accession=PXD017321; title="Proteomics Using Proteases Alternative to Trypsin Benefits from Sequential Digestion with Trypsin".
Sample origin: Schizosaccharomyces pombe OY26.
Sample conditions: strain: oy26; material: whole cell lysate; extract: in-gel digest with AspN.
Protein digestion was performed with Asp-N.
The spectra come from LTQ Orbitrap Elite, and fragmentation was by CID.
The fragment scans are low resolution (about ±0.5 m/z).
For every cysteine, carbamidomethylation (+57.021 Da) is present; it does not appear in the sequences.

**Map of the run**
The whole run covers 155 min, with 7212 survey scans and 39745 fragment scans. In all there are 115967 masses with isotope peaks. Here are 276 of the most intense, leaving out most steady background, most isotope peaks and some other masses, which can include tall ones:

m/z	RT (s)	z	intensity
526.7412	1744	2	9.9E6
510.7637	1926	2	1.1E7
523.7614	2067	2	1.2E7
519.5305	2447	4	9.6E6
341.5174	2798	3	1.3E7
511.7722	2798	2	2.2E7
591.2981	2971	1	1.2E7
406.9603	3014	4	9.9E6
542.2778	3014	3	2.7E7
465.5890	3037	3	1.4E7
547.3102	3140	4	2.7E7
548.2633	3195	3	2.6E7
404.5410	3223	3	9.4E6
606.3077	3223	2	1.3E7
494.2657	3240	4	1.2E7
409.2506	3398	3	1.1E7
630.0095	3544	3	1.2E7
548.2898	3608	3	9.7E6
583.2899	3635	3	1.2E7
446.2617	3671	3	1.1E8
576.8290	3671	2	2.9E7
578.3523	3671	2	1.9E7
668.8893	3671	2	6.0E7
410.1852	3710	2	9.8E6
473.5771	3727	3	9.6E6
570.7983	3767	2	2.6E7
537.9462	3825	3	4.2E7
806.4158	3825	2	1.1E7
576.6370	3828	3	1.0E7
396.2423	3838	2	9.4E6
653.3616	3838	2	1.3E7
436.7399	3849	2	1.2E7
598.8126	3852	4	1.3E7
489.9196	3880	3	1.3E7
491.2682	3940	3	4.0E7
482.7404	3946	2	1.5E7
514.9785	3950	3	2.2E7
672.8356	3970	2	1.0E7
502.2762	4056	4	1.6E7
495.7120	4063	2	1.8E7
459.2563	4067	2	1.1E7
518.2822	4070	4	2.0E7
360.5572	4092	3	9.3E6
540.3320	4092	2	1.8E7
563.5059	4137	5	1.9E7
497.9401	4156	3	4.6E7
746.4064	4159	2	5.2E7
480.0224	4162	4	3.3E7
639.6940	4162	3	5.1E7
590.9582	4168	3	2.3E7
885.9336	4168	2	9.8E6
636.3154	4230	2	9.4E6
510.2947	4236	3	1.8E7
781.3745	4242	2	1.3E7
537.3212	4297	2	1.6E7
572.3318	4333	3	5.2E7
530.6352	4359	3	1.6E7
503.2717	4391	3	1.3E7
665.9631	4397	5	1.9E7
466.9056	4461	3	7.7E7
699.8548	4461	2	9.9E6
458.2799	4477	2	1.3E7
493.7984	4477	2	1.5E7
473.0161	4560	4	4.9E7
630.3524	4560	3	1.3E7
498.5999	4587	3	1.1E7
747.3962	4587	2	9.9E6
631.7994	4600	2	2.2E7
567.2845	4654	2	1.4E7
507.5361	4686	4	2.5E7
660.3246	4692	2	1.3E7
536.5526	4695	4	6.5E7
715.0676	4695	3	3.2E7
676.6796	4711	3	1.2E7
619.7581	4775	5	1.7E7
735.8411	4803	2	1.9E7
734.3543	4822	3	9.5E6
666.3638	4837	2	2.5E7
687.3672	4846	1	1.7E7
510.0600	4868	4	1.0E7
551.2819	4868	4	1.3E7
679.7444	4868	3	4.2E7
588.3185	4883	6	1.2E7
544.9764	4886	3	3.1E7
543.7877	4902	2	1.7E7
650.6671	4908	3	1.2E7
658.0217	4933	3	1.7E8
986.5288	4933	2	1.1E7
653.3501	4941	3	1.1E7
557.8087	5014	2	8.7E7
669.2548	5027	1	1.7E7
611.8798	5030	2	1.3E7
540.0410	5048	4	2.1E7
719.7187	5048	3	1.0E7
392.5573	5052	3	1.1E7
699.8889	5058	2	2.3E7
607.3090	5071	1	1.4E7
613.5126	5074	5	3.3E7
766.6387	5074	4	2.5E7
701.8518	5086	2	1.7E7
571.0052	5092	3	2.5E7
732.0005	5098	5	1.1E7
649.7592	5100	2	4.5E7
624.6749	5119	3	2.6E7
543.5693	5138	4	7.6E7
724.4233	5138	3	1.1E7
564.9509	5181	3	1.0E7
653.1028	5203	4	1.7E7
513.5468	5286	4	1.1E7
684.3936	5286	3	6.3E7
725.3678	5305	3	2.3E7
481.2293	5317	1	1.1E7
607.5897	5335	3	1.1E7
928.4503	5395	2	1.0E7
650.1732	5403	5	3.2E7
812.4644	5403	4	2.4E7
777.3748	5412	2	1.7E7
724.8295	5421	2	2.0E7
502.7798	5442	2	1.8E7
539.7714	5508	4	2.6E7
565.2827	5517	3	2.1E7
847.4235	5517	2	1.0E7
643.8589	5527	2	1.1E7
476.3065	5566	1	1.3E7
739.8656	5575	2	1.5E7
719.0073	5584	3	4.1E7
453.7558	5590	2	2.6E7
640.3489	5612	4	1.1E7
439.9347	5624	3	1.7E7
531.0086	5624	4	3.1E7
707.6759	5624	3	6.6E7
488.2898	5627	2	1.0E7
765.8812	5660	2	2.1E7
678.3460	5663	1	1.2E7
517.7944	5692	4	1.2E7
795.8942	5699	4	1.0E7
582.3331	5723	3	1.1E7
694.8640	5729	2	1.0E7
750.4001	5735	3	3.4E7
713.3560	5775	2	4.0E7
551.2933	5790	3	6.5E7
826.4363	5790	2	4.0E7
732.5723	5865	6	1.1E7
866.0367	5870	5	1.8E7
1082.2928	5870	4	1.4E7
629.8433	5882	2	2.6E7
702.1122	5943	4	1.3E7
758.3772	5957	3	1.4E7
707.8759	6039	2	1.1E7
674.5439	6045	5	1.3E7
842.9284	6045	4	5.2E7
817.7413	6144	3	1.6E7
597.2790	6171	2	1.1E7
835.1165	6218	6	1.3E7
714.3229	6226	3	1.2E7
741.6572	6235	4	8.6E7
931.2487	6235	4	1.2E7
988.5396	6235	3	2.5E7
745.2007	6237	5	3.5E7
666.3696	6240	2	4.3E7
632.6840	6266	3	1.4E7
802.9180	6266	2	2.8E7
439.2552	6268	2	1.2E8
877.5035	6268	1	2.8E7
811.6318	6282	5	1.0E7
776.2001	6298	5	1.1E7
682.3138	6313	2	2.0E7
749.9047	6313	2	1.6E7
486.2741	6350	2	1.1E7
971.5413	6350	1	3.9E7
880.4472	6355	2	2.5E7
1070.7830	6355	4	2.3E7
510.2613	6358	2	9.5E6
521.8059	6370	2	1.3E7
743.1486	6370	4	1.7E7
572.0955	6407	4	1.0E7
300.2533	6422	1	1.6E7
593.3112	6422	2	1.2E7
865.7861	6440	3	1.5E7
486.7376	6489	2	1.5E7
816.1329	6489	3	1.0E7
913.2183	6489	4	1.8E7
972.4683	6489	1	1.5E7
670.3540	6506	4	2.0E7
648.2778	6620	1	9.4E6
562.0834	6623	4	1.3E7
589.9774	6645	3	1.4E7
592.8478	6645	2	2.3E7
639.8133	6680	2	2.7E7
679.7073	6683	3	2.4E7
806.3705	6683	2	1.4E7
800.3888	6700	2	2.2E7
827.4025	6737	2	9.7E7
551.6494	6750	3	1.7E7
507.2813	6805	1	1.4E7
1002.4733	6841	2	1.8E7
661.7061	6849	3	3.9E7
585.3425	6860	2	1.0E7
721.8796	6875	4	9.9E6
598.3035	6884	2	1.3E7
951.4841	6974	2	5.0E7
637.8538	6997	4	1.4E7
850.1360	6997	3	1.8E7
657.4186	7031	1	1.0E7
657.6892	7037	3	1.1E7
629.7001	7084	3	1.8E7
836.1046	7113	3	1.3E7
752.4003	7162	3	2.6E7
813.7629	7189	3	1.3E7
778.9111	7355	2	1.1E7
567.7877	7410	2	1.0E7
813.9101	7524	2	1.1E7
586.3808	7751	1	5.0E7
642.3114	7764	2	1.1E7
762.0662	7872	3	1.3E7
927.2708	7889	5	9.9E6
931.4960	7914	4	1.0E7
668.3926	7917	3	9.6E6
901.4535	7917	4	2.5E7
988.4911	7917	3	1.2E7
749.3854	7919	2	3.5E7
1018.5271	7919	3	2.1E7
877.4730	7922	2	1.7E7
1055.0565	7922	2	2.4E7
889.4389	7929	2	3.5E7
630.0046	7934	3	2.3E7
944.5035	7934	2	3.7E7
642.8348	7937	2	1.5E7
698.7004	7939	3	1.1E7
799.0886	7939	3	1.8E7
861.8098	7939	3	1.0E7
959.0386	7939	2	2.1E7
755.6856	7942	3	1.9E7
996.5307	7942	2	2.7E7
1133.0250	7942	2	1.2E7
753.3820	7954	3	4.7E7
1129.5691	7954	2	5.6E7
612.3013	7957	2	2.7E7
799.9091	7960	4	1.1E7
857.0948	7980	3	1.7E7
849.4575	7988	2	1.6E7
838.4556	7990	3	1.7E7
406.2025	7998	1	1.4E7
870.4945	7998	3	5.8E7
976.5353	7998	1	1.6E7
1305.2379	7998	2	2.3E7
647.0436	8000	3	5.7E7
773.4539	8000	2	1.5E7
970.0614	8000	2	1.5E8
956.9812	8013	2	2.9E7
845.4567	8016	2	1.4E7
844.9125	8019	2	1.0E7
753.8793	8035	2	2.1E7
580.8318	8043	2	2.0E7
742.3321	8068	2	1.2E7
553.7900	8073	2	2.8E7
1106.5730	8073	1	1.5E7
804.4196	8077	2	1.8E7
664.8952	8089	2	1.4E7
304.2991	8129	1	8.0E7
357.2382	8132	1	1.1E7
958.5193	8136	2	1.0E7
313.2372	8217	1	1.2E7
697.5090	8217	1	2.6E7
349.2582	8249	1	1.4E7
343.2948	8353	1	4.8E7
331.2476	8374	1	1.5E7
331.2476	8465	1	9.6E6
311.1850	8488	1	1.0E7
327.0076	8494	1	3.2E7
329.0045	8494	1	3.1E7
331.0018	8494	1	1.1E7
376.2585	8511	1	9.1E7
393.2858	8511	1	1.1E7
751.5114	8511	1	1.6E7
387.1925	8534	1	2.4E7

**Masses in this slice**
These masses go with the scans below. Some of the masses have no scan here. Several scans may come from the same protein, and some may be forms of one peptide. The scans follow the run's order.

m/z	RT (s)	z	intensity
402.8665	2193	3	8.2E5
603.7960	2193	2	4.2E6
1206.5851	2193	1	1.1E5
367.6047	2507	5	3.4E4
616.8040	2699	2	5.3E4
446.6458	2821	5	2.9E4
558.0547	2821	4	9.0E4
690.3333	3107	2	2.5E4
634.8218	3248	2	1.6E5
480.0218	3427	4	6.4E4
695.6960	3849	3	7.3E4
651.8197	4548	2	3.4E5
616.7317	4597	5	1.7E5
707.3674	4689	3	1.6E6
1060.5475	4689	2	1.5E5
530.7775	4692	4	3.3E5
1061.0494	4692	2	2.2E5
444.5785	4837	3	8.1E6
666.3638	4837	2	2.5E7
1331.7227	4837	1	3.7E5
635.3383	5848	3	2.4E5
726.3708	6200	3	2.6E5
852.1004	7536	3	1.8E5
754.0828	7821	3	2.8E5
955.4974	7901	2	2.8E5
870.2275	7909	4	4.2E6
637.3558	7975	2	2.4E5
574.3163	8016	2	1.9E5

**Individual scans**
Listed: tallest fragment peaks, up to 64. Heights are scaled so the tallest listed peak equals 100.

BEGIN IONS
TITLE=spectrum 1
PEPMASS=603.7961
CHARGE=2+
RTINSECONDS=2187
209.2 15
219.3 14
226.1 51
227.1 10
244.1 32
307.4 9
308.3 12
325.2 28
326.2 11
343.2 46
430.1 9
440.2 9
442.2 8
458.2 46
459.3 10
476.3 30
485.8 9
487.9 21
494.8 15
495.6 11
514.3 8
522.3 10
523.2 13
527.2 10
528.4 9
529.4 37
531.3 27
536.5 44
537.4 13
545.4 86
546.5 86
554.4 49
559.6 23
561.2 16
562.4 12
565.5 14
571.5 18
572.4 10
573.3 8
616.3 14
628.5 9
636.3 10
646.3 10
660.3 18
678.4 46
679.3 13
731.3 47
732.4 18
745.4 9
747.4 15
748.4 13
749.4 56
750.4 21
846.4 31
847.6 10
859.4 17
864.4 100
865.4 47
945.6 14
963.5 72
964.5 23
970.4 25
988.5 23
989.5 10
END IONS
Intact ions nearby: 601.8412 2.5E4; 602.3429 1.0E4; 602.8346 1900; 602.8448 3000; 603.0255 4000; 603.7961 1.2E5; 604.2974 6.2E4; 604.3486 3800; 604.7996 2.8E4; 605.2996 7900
Assignments: 219.3: y2 +TV; 476.3: y4 +KE; 678.4: y6 +SD; 749.4: y7 +A; 864.4: y8 +D; 963.5: y9 +V; 546.5: y10(2+) +K; 244.1: b2 +DK; 343.2: b3 +V; 458.2: b4 +D; 529.4: b5 +A; 616.3: b6 +S; 731.3: b7 +D; 859.4: b8 +K; 988.5: b9 +E; 545.4: b10(2+) +T; 660.3: y6-H2O; 226.1: b2-H2O; 325.2: b3-H2O; 440.2: b4-H2O; 970.4: b9-H2O; 430.1: a4 or b8(2+); 459.3: b4 M+1; 679.3: y6 M+1; 750.4: y7 M+1; 865.4: y8 M+1; 964.5: y9 M+1; 989.5: b9 M+1
Interpretation: DKVDASDKETV, probability 99%
From: Probable heat shock protein ssa2 (ssa2, O59855)

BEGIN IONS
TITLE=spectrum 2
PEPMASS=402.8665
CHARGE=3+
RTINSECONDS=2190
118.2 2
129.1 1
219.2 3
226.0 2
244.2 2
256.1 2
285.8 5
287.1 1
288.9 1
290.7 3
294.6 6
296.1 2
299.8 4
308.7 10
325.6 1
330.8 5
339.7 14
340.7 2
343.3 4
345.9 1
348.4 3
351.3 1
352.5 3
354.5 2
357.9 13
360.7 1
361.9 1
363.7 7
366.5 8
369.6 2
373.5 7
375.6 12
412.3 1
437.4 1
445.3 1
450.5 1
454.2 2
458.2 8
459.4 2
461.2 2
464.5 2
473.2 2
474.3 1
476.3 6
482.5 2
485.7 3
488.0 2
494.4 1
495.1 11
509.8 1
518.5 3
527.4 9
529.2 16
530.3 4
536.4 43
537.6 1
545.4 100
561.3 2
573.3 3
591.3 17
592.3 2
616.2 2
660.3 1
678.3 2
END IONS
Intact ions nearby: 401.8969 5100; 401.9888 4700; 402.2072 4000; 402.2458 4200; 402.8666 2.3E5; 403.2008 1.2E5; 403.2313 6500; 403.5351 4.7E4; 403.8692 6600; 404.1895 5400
Same neutral mass as scan 1, in a different charge state and at about the same time. Shared peaks include that scan's b3, b4, b5, b10(2+), y2, y4 and y6.
Assignments: 118.2: y1 +V; 219.2: y2 +T; 348.4: y3 +E; 476.3: y4 +K; 591.3: y5 +D; 296.1: y5(2+); 678.3: y6 +S; 339.7: y6(2+); 375.6: y7(2+) +A; 343.3: b3 +DKV; 458.2: b4 +D; 529.2: b5 +A; 308.7: b6(2+) +S; 495.1: b9(2+) +DKE; 545.4: b10(2+) +T; 536.4: b10-H2O(2+); 459.4: b4 M+1; 530.3: b5 M+1; 592.3: y5 M+1
Interpretation: DKVDASDKETV, probability 99%
From: Probable heat shock protein ssa2 (ssa2, O59855)

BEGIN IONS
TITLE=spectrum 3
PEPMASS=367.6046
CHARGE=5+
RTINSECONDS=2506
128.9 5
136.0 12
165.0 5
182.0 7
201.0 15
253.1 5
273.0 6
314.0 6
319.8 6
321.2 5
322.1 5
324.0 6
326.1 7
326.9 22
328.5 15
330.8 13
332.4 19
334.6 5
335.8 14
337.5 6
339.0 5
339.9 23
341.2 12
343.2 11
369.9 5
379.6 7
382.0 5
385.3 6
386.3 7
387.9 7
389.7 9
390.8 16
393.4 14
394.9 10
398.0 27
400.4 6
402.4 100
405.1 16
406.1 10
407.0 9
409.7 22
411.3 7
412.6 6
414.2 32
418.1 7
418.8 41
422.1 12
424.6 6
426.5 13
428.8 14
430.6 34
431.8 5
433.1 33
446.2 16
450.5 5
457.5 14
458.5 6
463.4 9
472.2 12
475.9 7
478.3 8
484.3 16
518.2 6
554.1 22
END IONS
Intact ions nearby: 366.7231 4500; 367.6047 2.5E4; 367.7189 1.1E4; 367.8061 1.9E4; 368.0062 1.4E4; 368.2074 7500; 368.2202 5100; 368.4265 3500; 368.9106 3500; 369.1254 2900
Assignments: 182.0: y1 +Y; 472.2: y8(2+); 554.1: y9(2+) +Y; 385.3: b3 +DLR; 201.0: a2; 446.2: b7(2+) or y11(3+); 136.0: imm Y
Interpretation: DLRNTKYGKPHKLTY, probability 70%
From: Cardiolipin synthase (CMP-forming) / mitochondrial hydrolase fusion protein (crd1, O13899), if the peptide is right

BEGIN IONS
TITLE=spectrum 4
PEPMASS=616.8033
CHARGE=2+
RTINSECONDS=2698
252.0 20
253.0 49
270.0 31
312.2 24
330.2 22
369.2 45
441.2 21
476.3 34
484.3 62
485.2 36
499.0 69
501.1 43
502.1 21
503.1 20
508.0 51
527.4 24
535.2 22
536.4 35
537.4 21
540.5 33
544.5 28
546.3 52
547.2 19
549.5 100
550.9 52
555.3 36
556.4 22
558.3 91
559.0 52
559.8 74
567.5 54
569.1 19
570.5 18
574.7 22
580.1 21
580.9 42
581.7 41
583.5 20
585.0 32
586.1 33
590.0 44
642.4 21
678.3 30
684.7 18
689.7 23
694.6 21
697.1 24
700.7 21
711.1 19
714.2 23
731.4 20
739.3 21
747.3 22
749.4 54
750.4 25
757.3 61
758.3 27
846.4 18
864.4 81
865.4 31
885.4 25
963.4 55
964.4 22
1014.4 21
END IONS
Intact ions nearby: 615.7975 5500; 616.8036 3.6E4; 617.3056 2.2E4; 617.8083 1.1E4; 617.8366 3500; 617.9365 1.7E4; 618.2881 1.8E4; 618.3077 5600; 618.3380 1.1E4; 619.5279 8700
Compared with scan 2, the neutral mass is about 26.01 Da heavier. Recurring here: that scan's y4 and y6. Shifted by that mass: that scan's b3 to 369.2, b4 to 484.3, b5 to 555.3.
Assignments: 476.3: y4; 678.3: y6 +SD; 749.4: y7 +A; 864.4: y8 +D; 963.4: y9 +V; 546.3: y10(2+) +K; 270.0: b2 +(+26.02)-DK; 369.2: b3 +V; 484.3: b4 +D; 555.3: b5 +A; 642.4: b6 +S; 757.3: b7 +D; 885.4: b8 +K; 1014.4: b9 +E; 846.4: y8-H2O; 739.3: b7-H2O; 750.4: y7 M+1; 758.3: b7 M+1; 865.4: y8 M+1; 964.4: y9 M+1
Interpretation: (+26.02)-DKVDASDKETV, probability 90%
From: Probable heat shock protein ssa2 (ssa2, O59855)

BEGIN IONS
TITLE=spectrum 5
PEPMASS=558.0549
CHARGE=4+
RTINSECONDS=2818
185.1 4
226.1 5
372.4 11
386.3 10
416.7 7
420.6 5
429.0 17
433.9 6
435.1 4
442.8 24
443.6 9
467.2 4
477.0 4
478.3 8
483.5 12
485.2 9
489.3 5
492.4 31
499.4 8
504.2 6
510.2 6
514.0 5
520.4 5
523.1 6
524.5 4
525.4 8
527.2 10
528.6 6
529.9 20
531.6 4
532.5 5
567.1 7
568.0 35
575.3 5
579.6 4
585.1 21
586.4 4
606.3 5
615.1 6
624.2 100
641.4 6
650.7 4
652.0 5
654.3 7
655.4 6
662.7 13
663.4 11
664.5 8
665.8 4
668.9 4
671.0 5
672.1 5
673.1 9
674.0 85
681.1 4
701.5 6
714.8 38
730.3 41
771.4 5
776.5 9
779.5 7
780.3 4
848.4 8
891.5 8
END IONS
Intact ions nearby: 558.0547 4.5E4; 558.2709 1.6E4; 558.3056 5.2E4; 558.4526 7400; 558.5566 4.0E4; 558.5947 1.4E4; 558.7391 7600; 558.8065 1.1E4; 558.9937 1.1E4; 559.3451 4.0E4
Assignments: 575.3: y5; 776.5: y7 +NS; 891.5: y8 +D; 624.2: y12(2+); 730.3: y14(2+) +LV; 779.5: y15(2+) +V; 771.4: b6; 386.3: b6(2+); 442.8: b7(2+) +L; 492.4: b8(2+) +V; 529.9: y10-H2O(2+)
Interpretation: DKYKHVLVLGGKDNSVRETA, probability 99%
From: Cardiolipin synthase (CMP-forming) / mitochondrial hydrolase fusion protein (crd1, O13899)

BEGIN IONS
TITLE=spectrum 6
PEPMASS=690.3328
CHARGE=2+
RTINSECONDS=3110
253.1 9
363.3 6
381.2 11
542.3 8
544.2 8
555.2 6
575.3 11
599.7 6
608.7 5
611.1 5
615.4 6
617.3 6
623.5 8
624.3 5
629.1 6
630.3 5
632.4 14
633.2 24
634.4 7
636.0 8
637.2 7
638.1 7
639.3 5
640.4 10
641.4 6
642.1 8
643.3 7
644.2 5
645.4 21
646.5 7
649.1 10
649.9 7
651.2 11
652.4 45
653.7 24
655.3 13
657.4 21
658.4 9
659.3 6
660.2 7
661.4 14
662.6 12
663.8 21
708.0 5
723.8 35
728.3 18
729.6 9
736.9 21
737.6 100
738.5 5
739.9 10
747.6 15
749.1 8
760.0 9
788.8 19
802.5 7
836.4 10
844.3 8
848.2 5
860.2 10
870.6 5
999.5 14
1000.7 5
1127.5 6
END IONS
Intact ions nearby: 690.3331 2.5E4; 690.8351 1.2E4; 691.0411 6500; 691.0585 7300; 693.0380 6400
Assignments: none made
Interpretation: not identified

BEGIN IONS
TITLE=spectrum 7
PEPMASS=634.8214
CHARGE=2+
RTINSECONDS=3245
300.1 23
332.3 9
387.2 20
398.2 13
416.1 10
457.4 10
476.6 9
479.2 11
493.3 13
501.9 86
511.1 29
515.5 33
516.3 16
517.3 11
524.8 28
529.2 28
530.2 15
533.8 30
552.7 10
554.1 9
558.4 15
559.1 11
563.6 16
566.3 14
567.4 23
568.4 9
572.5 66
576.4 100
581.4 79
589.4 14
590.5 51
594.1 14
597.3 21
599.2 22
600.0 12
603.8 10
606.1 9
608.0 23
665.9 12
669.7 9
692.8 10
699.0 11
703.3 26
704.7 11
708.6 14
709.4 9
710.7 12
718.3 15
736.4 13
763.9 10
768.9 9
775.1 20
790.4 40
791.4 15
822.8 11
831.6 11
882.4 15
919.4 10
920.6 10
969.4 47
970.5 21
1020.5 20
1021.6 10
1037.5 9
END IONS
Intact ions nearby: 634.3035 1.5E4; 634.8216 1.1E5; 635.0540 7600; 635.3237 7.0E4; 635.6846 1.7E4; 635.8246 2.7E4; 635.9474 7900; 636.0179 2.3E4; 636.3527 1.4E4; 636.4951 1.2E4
Assignments: 300.1: y3 +PIA; 387.2: y4 +S; 703.3: y7 +STK; 790.4: y8 +S; 919.4: y9 +E; 1020.5: y10 +T; 479.2: b4; 566.3: b5 +S; 882.4: b8 +STK; 969.4: b9 +S; 533.8: b10(2+) +P; 590.5: b11(2+) +I; 501.9: y10-H2O(2+); 791.4: y8 M+1; 970.5: b9 M+1; 1021.6: y10 M+1
Interpretation: FTTESSTKSPIA, probability 99%
From: Cardiolipin synthase (CMP-forming) / mitochondrial hydrolase fusion protein (crd1, O13899)

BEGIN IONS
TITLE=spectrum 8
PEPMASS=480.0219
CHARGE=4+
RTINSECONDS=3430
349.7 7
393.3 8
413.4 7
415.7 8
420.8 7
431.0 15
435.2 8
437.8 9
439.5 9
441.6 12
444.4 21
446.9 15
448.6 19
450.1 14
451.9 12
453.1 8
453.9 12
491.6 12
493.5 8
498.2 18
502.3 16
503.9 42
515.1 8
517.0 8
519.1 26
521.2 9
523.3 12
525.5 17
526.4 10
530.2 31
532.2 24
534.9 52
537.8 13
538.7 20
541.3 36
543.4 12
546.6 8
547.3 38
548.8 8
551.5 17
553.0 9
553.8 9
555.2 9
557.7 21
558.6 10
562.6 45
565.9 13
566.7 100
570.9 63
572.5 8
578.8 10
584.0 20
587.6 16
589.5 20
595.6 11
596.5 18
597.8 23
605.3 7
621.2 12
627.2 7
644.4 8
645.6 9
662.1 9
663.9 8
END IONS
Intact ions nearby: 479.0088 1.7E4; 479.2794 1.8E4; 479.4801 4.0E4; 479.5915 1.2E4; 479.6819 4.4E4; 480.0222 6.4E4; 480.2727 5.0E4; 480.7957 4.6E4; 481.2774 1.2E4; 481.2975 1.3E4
Assignments: none made
Interpretation: no peptide assigned

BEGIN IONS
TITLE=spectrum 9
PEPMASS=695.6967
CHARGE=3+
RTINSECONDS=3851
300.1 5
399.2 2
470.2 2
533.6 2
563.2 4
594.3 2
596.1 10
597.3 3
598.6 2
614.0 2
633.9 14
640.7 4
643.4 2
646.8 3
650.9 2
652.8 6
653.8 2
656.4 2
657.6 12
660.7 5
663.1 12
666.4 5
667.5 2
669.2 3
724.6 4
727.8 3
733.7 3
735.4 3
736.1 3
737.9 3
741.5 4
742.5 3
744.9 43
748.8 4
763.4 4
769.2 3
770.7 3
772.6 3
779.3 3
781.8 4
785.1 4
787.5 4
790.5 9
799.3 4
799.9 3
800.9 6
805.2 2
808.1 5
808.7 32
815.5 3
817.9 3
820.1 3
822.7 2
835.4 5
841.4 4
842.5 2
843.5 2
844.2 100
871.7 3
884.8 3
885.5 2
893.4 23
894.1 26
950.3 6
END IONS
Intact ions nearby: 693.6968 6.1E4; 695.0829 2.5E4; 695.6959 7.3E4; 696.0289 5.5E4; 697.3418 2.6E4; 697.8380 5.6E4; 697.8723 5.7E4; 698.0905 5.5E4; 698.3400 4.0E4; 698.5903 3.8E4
Assignments: 663.1: y13(2+); 744.9: y14(2+) +Y; 808.7: y15(2+) +K; 844.2: y16(2+) +A; 893.4: y17(2+) +V; 596.1: y17(3+); 633.9: y18(3+) +L; 657.6: y19(3+) +A; 300.1: b3 +DAL; 399.2: b4 +V; 470.2: b5 +A
Interpretation: DALVAKYTGGRAFVRSSGTE, probability 55%; alternatively DALVLKYFKDEKEEKTE, probability 35%
More than one peptide fits the precursor and some of the fragments.
From: Phosphoacetylglucosamine mutase 2 (SPAC1296.01c, Q09770), if the peptide is right

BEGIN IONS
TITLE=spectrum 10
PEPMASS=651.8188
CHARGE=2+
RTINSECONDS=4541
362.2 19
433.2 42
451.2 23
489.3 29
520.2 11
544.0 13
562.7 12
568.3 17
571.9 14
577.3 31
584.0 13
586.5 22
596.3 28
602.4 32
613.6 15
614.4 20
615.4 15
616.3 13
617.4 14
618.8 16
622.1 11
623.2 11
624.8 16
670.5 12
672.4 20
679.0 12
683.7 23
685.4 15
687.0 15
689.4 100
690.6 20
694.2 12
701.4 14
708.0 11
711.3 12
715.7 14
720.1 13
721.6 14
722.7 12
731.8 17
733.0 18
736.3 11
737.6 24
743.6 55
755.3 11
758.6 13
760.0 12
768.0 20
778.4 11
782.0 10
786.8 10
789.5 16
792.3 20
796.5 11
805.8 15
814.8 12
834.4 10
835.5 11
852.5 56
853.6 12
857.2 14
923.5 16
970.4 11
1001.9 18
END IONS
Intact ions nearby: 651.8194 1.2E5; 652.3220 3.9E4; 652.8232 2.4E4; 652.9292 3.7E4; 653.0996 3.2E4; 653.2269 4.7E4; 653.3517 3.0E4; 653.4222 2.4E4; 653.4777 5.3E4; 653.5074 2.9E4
Assignments: 489.3: y4; 602.4: y5 +L; 689.4: y6 +S; 852.5: y7 +Y; 923.5: y8 +A; 544.0: y9(2+) +Y; 451.2: b4; 701.4: b6 +YS; 970.4: b8 +LR; 672.4: y6-NH3; 835.5: y7-NH3; 362.2: b3-H2O; 433.2: b4-H2O; 596.3: b5-H2O; 690.6: y6 M+1; 853.6: y7 M+1
Interpretation: ESYAYSLRNSL, probability 99%
From: Probable heat shock protein ssa2 (ssa2, O59855) (or a close relative)

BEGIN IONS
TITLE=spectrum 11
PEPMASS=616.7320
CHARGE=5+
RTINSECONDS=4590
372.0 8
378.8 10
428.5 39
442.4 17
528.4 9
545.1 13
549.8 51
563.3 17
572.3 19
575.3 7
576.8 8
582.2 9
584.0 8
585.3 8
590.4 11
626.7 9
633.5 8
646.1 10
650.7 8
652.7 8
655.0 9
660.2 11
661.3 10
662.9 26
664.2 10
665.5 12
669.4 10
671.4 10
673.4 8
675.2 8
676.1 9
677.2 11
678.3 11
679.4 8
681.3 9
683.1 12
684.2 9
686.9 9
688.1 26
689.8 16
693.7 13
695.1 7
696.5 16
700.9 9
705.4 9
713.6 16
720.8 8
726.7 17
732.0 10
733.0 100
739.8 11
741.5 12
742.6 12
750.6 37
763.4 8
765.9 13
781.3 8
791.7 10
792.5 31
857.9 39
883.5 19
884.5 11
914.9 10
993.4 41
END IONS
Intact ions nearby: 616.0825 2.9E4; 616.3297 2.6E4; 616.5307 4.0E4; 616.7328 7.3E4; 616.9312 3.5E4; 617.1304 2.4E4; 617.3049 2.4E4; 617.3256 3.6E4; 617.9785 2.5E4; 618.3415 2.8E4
Assignments: none made
Interpretation: no reliable match

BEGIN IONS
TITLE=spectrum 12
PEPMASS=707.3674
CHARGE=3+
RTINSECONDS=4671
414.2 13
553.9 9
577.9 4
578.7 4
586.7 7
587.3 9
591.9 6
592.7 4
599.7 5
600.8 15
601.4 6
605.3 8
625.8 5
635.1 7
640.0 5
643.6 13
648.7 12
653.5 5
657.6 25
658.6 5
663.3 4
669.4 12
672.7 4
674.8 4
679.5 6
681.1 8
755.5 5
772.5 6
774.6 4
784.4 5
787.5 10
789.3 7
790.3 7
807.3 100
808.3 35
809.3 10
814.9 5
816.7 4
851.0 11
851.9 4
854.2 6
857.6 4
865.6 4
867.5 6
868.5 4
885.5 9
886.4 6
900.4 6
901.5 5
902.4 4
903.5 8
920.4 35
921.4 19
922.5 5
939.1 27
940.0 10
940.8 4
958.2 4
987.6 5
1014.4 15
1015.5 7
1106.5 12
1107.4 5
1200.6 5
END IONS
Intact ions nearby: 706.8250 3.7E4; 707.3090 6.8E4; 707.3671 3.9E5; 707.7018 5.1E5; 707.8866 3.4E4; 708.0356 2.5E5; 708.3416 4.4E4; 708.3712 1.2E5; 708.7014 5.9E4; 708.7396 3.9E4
Assignments: 605.3: y6; 807.3: y8 +DS; 920.4: y9 +L; 1106.5: y10 +W; 553.9: y10(2+); 674.8: y12(2+) +IE; 939.1: y17(2+); 669.4: y18(3+) +K; 414.2: b4; 772.5: b7 +KET; 885.5: b8 +I; 1014.4: b9 +E; 1200.6: b10 +W; 600.8: b10(2+); 657.6: b11(2+) +L; 987.6: b18(2+); 587.3: y6-H2O; 789.3: y8-H2O; 867.5: b8-H2O; 648.7: b11-H2O(2+) or b11-NH3(2+); 808.3: y8 M+1; 868.5: b8-H2O M+1; 886.4: b8 M+1; 921.4: y9 M+1; 1015.5: b9 M+1; 1107.4: y10 M+1
Interpretation: DKAVKETIEWLDSNTTAAK, probability 99%
From: Probable heat shock protein ssa2 (ssa2, O59855)

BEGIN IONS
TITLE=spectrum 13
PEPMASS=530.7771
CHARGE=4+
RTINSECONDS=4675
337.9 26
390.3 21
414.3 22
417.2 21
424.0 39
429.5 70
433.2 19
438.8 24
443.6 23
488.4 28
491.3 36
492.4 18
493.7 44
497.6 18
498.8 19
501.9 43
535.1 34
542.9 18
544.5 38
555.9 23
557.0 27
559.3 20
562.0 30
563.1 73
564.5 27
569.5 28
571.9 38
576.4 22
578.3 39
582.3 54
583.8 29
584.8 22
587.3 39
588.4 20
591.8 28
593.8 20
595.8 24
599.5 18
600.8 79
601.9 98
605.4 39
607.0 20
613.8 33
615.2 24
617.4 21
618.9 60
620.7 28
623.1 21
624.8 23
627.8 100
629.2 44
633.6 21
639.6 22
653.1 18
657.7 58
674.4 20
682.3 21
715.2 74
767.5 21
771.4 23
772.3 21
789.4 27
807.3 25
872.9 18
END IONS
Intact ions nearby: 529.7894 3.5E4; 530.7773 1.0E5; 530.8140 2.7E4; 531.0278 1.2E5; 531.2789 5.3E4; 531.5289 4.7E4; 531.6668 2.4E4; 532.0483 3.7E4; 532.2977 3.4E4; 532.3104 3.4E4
Same neutral mass as scan 12, in a different charge state and at about the same time. Recurring here: that scan's b4, b10(2+), b11(2+), y6 and y8.
Assignments: 390.3: y4; 491.3: y5 +T; 605.4: y6 +N; 807.3: y8 +DS; 414.3: b4; 600.8: b10(2+); 657.7: b11(2+) +L; 715.2: b12(2+) +D
Interpretation: DKAVKETIEWLDSNTTAAK, probability 99%
From: Probable heat shock protein ssa2 (ssa2, O59855)

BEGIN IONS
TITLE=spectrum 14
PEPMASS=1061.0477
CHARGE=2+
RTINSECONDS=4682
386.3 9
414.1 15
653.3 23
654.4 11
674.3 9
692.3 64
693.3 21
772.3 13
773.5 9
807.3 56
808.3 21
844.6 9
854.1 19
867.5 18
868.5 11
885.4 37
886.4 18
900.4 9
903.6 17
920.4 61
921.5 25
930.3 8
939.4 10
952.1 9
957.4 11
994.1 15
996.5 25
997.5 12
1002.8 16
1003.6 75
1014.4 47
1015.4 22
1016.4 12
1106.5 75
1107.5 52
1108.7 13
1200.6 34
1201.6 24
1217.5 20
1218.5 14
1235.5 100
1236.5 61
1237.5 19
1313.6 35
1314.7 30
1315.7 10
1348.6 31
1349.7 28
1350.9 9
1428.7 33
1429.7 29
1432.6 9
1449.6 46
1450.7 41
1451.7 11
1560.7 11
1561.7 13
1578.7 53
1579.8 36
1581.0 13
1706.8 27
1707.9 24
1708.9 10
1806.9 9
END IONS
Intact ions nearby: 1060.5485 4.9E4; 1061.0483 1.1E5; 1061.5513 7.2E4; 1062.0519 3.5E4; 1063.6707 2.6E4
Assignments: 692.3: y7; 807.3: y8 +D; 920.4: y9 +L; 1106.5: y10 +W; 1235.5: y11 +E; 1348.6: y12 +I; 1449.6: y13 +T; 1578.7: y14 +E; 1706.8: y15 +K; 854.1: y15(2+); 903.6: y16(2+) +V; 939.4: y17(2+) +A; 414.1: b4; 772.3: b7 +KET; 885.4: b8 +I; 1014.4: b9 +E; 1200.6: b10 +W; 1313.6: b11 +L; 1428.7: b12 +D; 952.1: b17(2+); 674.3: y7-H2O; 1217.5: y11-H2O; 1432.6: y13-NH3; 1560.7: y14-H2O; 1561.7: y14-NH3; 994.1: y18-H2O(2+); 653.3: b6-H2O; 867.5: b8-H2O; 996.5: b9-H2O; 693.3: y7 M+1; 808.3: y8 M+1; 868.5: b8-H2O M+1; 886.4: b8 M+1; 921.5: y9 M+1; 1015.4: b9 M+1; 1107.5: y10 M+1; 1201.6: b10 M+1; 1236.5: y11 M+1; 1314.7: b11 M+1; 1349.7: y12 M+1; 1429.7: b12 M+1; 1450.7: y13 M+1; 1579.8: y14 M+1; 1707.9: y15 M+1
Interpretation: DKAVKETIEWLDSNTTAAK isolated at M+1, probability 99%
From: Probable heat shock protein ssa2 (ssa2, O59855)

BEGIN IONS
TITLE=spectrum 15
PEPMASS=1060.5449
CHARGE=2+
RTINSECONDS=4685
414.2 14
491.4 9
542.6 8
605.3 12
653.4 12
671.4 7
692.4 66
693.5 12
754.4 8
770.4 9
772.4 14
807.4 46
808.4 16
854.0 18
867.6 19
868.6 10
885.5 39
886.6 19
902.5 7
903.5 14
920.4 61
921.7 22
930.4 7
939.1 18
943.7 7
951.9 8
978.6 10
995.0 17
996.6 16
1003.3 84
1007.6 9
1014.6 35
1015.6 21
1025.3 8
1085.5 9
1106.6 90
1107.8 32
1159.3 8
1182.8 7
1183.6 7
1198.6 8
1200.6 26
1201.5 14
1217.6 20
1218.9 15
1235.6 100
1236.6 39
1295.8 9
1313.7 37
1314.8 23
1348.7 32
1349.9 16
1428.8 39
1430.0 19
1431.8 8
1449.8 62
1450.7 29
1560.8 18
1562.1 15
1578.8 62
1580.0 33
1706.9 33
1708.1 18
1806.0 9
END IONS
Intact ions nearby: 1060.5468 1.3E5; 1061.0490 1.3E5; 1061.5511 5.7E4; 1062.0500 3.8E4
Same neutral mass as scan 13, in a different charge state and at about the same time. The peaks in common include that scan's b4, y5, y6 and y8.
Assignments: 491.4: y5; 605.3: y6 +N; 692.4: y7 +S; 807.4: y8 +D; 920.4: y9 +L; 1106.6: y10 +W; 1235.6: y11 +E; 1348.7: y12 +I; 1449.8: y13 +T; 1578.8: y14 +E; 1706.9: y15 +K; 854.0: y15(2+); 1806.0: y16 +V; 939.1: y17(2+) +A; 1003.3: y18(2+) +K; 414.2: b4; 671.4: b6 +KE; 772.4: b7 +T; 885.5: b8 +I; 1014.6: b9 +E; 1200.6: b10 +W; 1313.7: b11 +L; 1428.8: b12 +D; 951.9: b17(2+); 902.5: y9-H2O; 1217.6: y11-H2O; 1431.8: y13-H2O; 1560.8: y14-H2O; 653.4: b6-H2O; 754.4: b7-H2O; 867.6: b8-H2O; 996.6: b9-H2O; 1182.8: b10-H2O; 903.5: y9-NH3 or y16(2+); 693.5: y7 M+1; 808.4: y8 M+1; 868.6: b8-H2O M+1; 886.6: b8 M+1; 1015.6: b9 M+1; 1107.8: y10 M+1; 1201.5: b10 M+1; 1236.6: y11 M+1; 1314.8: b11 M+1; 1349.9: y12 M+1; 1450.7: y13 M+1; 1580.0: y14 M+1; 1708.1: y15 M+1
Interpretation: DKAVKETIEWLDSNTTAAK, probability 99%
From: Probable heat shock protein ssa2 (ssa2, O59855)

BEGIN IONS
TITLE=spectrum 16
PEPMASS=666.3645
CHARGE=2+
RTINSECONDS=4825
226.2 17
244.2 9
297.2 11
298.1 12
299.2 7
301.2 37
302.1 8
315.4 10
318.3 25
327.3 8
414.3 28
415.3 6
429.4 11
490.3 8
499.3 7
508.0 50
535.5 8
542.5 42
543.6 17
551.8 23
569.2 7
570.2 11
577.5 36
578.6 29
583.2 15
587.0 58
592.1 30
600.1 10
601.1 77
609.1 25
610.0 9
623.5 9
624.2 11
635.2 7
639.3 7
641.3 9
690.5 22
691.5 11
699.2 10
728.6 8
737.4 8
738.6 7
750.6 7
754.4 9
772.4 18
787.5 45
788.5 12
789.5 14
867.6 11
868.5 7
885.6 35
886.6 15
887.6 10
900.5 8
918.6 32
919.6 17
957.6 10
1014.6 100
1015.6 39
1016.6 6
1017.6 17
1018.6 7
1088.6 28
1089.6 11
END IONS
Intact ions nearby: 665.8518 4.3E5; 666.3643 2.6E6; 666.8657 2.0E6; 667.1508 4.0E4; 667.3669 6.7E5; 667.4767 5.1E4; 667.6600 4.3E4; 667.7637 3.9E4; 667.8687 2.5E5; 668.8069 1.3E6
Compared with scan 15, the neutral mass is about 788.36 Da lighter. Shared peaks include that scan's b4, b8 and b9. Shifted by that mass, divided by the ion's charge: that scan's y10 to 318.3 (y2 here), y15 to 918.6 (y7 here), y16 to 1017.6 (y8 here), y18(2+) to 609.1 (y10(2+) here).
Assignments: 318.3: y2 +WL; 918.6: y7; 1017.6: y8 +V; 1088.6: y9 +A; 609.1: y10(2+) +K; 244.2: b2 +DK; 315.4: b3 +A; 414.3: b4 +V; 542.5: b5 +K; 885.6: b8 +ETI; 1014.6: b9 +E; 508.0: b9(2+); 601.1: b10(2+) +W; 900.5: y7-H2O; 226.2: b2-H2O; 297.2: b3-H2O; 298.1: b3-NH3; 867.6: b8-H2O; 772.4: b7 or y6-H2O; 415.3: b4 M+1; 543.6: b5 M+1; 886.6: b8 M+1; 919.6: y7 M+1; 1015.6: b9 M+1; 1018.6: y8 M+1; 1089.6: y9 M+1
Interpretation: DKAVKETIEWL, probability 99%
From: Probable heat shock protein ssa2 (ssa2, O59855) (or a close relative)

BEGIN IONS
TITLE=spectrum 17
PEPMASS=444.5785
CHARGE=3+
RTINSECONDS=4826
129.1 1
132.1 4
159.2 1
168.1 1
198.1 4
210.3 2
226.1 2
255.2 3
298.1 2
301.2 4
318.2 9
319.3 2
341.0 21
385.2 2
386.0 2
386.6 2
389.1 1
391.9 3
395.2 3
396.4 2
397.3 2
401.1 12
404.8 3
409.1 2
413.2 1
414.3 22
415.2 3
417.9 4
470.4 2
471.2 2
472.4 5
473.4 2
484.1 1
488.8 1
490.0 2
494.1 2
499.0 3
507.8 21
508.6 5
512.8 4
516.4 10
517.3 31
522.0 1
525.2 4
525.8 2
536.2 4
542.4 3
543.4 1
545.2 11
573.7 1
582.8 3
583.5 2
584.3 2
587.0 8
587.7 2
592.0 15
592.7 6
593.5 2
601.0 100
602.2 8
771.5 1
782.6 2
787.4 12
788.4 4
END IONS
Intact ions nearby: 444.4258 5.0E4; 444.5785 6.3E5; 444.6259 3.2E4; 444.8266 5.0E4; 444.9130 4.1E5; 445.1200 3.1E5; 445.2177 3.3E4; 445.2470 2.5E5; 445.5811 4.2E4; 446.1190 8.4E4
Same neutral mass as scan 16, in a different charge state and at about the same time. Shared peaks include that scan's b4, b9(2+), b10(2+) and y2.
Assignments: 132.1: y1 +L; 318.2: y2 +W; 545.2: y9(2+); 414.3: b4; 507.8: b9(2+); 601.0: b10(2+) +W; 401.1: b10(3+); 226.1: b2-H2O; 298.1: b3-NH3; 592.0: b10-H2O(2+); 415.2: b4 M+1
Interpretation: DKAVKETIEWL, probability 98%
From: Probable heat shock protein ssa2 (ssa2, O59855) (or a close relative)

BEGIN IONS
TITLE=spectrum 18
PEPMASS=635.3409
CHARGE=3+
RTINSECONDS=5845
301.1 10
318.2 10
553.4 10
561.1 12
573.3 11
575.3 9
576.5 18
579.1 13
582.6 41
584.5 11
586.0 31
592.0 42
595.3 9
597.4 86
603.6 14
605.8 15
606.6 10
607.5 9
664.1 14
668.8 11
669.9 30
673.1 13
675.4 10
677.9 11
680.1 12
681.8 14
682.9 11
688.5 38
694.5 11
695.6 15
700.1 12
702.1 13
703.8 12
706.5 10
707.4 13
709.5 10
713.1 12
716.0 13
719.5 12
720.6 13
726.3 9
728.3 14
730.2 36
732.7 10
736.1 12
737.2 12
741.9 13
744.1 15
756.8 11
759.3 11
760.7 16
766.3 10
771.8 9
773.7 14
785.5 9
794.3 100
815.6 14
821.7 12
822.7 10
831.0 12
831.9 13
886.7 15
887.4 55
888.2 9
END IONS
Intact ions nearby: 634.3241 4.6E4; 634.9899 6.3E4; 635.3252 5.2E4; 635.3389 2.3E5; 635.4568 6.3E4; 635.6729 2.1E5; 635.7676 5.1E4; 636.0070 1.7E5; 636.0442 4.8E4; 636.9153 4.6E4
Against scan 17, this peptide measures about 572.29 Da heavier. The peaks in common include scan 17's y2. Shifted by that mass, divided by the ion's charge: scan 17's b9(2+) to 794.3 (b14(2+) here), b10(3+) to 592.0 (b15(3+) here), y9(2+) to 831.0 (y14(2+) here).
Assignments: 318.2: y2 +WL; 716.0: y12(2+); 831.0: y14(2+) +ET; 597.4: y15(3+) +K; 573.3: b5; 688.5: b6 +D; 673.1: b12(2+); 794.3: b14(2+) +IE; 592.0: b15(3+) +W; 887.4: b8 or b15(2+)
Interpretation: DKETVDKAVKETIEWL, probability 99%
From: Probable heat shock protein ssa2 (ssa2, O59855)

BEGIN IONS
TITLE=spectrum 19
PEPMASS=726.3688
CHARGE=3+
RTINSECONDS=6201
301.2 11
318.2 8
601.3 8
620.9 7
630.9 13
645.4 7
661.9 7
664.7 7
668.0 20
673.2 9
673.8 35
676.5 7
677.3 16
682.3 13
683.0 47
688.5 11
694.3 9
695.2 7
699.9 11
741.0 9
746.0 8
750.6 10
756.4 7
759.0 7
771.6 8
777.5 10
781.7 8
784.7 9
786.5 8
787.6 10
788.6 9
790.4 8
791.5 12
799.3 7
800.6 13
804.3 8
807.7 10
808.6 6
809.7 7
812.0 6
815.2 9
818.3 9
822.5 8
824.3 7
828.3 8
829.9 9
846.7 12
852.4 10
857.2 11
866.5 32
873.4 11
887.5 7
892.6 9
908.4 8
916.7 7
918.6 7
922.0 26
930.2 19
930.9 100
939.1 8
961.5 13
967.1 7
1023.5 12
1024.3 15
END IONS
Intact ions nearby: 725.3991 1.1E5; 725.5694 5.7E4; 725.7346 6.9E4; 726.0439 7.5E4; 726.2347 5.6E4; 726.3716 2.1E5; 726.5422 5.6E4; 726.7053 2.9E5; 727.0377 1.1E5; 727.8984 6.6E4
Compared with scan 18, this peptide measures about 273.08 Da heavier. Shared peaks include that scan's y2. Shifted by that mass, divided by the ion's charge: that scan's b6 to 961.5 (b9 here), b14(2+) to 930.9 (b17(2+) here), b15(3+) to 683.0 (b18(3+) here).
Assignments: 318.2: y2 +WL; 790.4: y6; 918.6: y7 +K; 961.5: b9; 694.3: b13(2+); 759.0: b14(2+) +E; 930.9: b17(2+) +TIE; 1023.5: b18(2+) +W; 683.0: b18(3+); 800.6: b15-H2O(2+); 857.2: b16-H2O(2+); 818.3: a8
Interpretation: DASDKETVDKAVKETIEWL, probability 90%
From: Probable heat shock protein ssa2 (ssa2, O59855)

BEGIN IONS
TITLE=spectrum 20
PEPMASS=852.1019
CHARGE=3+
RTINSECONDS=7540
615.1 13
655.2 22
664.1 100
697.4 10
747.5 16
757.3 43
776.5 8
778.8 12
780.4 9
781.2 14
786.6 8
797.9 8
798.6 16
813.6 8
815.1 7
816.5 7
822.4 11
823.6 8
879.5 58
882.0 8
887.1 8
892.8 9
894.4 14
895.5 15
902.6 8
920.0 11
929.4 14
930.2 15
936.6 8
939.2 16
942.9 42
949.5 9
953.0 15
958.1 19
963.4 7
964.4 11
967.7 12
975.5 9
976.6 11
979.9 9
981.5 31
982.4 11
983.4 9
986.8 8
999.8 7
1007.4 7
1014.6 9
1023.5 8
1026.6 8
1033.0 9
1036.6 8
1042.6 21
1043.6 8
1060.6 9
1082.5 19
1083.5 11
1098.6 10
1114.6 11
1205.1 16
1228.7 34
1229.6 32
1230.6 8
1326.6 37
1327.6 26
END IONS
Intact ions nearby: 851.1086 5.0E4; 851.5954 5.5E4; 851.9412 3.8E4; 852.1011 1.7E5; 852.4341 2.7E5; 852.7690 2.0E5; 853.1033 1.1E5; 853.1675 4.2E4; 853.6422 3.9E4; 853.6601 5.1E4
Assignments: 747.5: y6; 894.4: y7 +F; 981.5: y8 +S; 1082.5: y9 +T; 1326.6: y11 +PF; 664.1: y11(2+); 757.3: y12(2+) +W; 929.4: y15(2+) +TPF; 958.1: y16(2+) +G; 697.4: b7; 798.6: b8 +T; 895.5: b9 +P; 1042.6: b10 +F; 1228.7: b11 +W; 615.1: b11(2+); 1205.1: b21(2+); 963.4: y8-H2O; 964.4: y8-NH3; 1014.6: y17(2+) or a10; 982.4: y8 M+1; 1043.6: b10 M+1; 1083.5: y9 M+1; 1327.6: y11 M+1
Interpretation: DVIAKLGTPFWPFTSFNEEDIK, probability 99%
From: Cardiolipin synthase (CMP-forming) / mitochondrial hydrolase fusion protein (crd1, O13899)

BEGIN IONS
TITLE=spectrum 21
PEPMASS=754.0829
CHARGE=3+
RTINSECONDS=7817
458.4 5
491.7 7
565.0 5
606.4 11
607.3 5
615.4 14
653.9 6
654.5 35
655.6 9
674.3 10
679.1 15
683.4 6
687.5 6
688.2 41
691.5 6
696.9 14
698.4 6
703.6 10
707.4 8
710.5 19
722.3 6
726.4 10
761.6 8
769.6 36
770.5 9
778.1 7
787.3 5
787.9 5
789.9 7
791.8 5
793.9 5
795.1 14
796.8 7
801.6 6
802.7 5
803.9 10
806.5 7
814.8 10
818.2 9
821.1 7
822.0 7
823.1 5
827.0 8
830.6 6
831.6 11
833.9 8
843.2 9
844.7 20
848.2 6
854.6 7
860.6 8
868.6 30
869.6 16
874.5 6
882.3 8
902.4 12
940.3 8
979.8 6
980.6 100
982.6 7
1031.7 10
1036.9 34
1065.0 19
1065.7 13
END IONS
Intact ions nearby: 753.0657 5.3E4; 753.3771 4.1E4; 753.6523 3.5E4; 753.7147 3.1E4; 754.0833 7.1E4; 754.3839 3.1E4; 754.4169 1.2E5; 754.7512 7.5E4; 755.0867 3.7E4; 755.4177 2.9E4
Assignments: 458.4: y4; 654.5: y6 +PV; 769.6: y7 +D; 868.6: y8 +V; 1031.7: y9 +Y; 565.0: b10(2+); 615.4: b11(2+) +T; 696.9: b12(2+) +Y; 803.9: b14(2+) +VD; 902.4: b16(2+) +PV; 1036.9: b18(2+) +RL; 606.4: b11-H2O(2+); 688.2: b12-H2O(2+); 795.1: b14-H2O(2+); 1065.0: b19(2+) or y19-NH3(2+); 655.6: y6 M+1; 770.5: y7 M+1; 869.6: y8 M+1
Interpretation: DVTRPIEAVFTYVDPVRLGL, probability 99%
From: Cardiolipin synthase (CMP-forming) / mitochondrial hydrolase fusion protein (crd1, O13899)

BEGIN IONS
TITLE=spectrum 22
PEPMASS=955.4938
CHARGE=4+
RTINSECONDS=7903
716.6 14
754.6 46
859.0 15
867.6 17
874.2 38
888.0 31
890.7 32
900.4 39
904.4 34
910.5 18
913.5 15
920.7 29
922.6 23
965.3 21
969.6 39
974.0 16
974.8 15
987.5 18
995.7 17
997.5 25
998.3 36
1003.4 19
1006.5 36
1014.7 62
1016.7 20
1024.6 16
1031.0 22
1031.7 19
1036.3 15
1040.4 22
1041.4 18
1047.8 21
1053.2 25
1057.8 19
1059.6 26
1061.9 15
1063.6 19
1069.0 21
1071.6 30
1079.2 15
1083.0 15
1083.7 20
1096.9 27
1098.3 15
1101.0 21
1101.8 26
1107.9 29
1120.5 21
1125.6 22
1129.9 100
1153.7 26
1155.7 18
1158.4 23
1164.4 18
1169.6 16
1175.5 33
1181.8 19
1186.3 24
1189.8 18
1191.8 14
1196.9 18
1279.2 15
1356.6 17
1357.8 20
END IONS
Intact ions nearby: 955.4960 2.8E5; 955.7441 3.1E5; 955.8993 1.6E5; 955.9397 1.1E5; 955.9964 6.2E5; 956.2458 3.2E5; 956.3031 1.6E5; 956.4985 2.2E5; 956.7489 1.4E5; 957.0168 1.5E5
Assignments: none made
Interpretation: no confident match

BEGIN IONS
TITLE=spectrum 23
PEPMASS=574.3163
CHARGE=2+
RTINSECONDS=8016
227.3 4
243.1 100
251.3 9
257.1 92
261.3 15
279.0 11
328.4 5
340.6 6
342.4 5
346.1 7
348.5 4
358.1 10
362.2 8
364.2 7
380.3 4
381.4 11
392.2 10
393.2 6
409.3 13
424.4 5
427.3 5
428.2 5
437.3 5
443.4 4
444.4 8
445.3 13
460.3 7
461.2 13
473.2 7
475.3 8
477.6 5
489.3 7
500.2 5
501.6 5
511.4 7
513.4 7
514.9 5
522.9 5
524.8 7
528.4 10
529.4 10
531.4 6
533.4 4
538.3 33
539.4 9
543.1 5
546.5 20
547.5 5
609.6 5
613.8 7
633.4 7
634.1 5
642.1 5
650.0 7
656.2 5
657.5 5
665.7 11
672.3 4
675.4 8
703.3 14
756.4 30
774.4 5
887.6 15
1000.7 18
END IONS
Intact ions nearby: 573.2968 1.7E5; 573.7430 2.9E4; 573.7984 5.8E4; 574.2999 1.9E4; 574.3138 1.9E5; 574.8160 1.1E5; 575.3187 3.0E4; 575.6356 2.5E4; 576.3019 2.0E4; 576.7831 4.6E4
Assignments: 261.3: y2 +IE; 445.3: y4 +AL; 546.5: y5 +T; 756.4: y7 +PL; 279.0: b2 +DY; 392.2: b3 +L; 489.3: b4 +P; 703.3: b6 +LT; 774.4: b7 +A; 887.6: b8 +L; 1000.7: b9 +I; 243.1: y2-H2O; 427.3: y4-H2O; 528.4: y5-H2O; 251.3: a2; 364.2: a3; 461.2: a4; 675.4: a6; 547.5: y5 M+1
Interpretation: DYLPLTALIE, probability 99%
From: Minor serine/threonine-protein phosphatase PP2A-1 catalytic subunit (ppa1, P23635)

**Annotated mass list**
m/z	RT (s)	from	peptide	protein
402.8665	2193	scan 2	DKVDASDKETV	ssa2
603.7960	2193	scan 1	DKVDASDKETV	ssa2
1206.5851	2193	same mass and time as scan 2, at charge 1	DKVDASDKETV	ssa2
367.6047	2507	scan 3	DLRNTKYGKPHKLTY (uncertain)	crd1, if the peptide is right
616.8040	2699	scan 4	(+26.02)-DKVDASDKETV	ssa2
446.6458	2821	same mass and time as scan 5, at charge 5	DKYKHVLVLGGKDNSVRETA	crd1
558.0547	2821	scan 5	DKYKHVLVLGGKDNSVRETA	crd1
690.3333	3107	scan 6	unknown	-
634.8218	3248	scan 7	FTTESSTKSPIA	crd1
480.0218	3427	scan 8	unknown	-
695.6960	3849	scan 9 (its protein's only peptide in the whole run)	DALVAKYTGGRAFVRSSGTE (uncertain)	SPAC1296.01c, if the peptide is right (rests on one peptide)
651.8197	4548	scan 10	ESYAYSLRNSL	ssa2 (or a close relative)
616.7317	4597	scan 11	unknown	-
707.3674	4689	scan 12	DKAVKETIEWLDSNTTAAK	ssa2
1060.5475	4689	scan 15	DKAVKETIEWLDSNTTAAK	ssa2
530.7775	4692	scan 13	DKAVKETIEWLDSNTTAAK	ssa2
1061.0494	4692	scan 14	DKAVKETIEWLDSNTTAAK isolated at M+1	ssa2
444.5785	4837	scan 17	DKAVKETIEWL	ssa2 (or a close relative)
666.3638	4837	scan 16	DKAVKETIEWL	ssa2 (or a close relative)
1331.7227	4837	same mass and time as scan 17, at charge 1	DKAVKETIEWL	ssa2 (or a close relative)
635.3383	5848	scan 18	DKETVDKAVKETIEWL	ssa2
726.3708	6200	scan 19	DASDKETVDKAVKETIEWL	ssa2
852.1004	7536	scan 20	DVIAKLGTPFWPFTSFNEEDIK	crd1
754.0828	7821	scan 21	DVTRPIEAVFTYVDPVRLGL	crd1
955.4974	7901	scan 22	unknown	-
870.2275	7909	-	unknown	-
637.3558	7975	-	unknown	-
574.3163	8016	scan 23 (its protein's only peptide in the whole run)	DYLPLTALIE	ppa1 (rests on one peptide)

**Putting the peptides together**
- Scans 1, 2, 4, 10, 12, 13, 14, 15, 16, 17, 18 and 19: 6 peptides of Probable heat shock protein ssa2 (ssa2, O59855). These scans cover residues 541-551 and 558-587 of its 647 residues. 2 of the peptides could also come from a close relative.
- Scans 5, 7, 20 and 21: 4 peptides of Cardiolipin synthase (CMP-forming) / mitochondrial hydrolase fusion protein (crd1, O13899). These scans cover residues 25-36, 116-135, 148-169 and 175-194 of its 595 residues. Scan 3 may belong here too.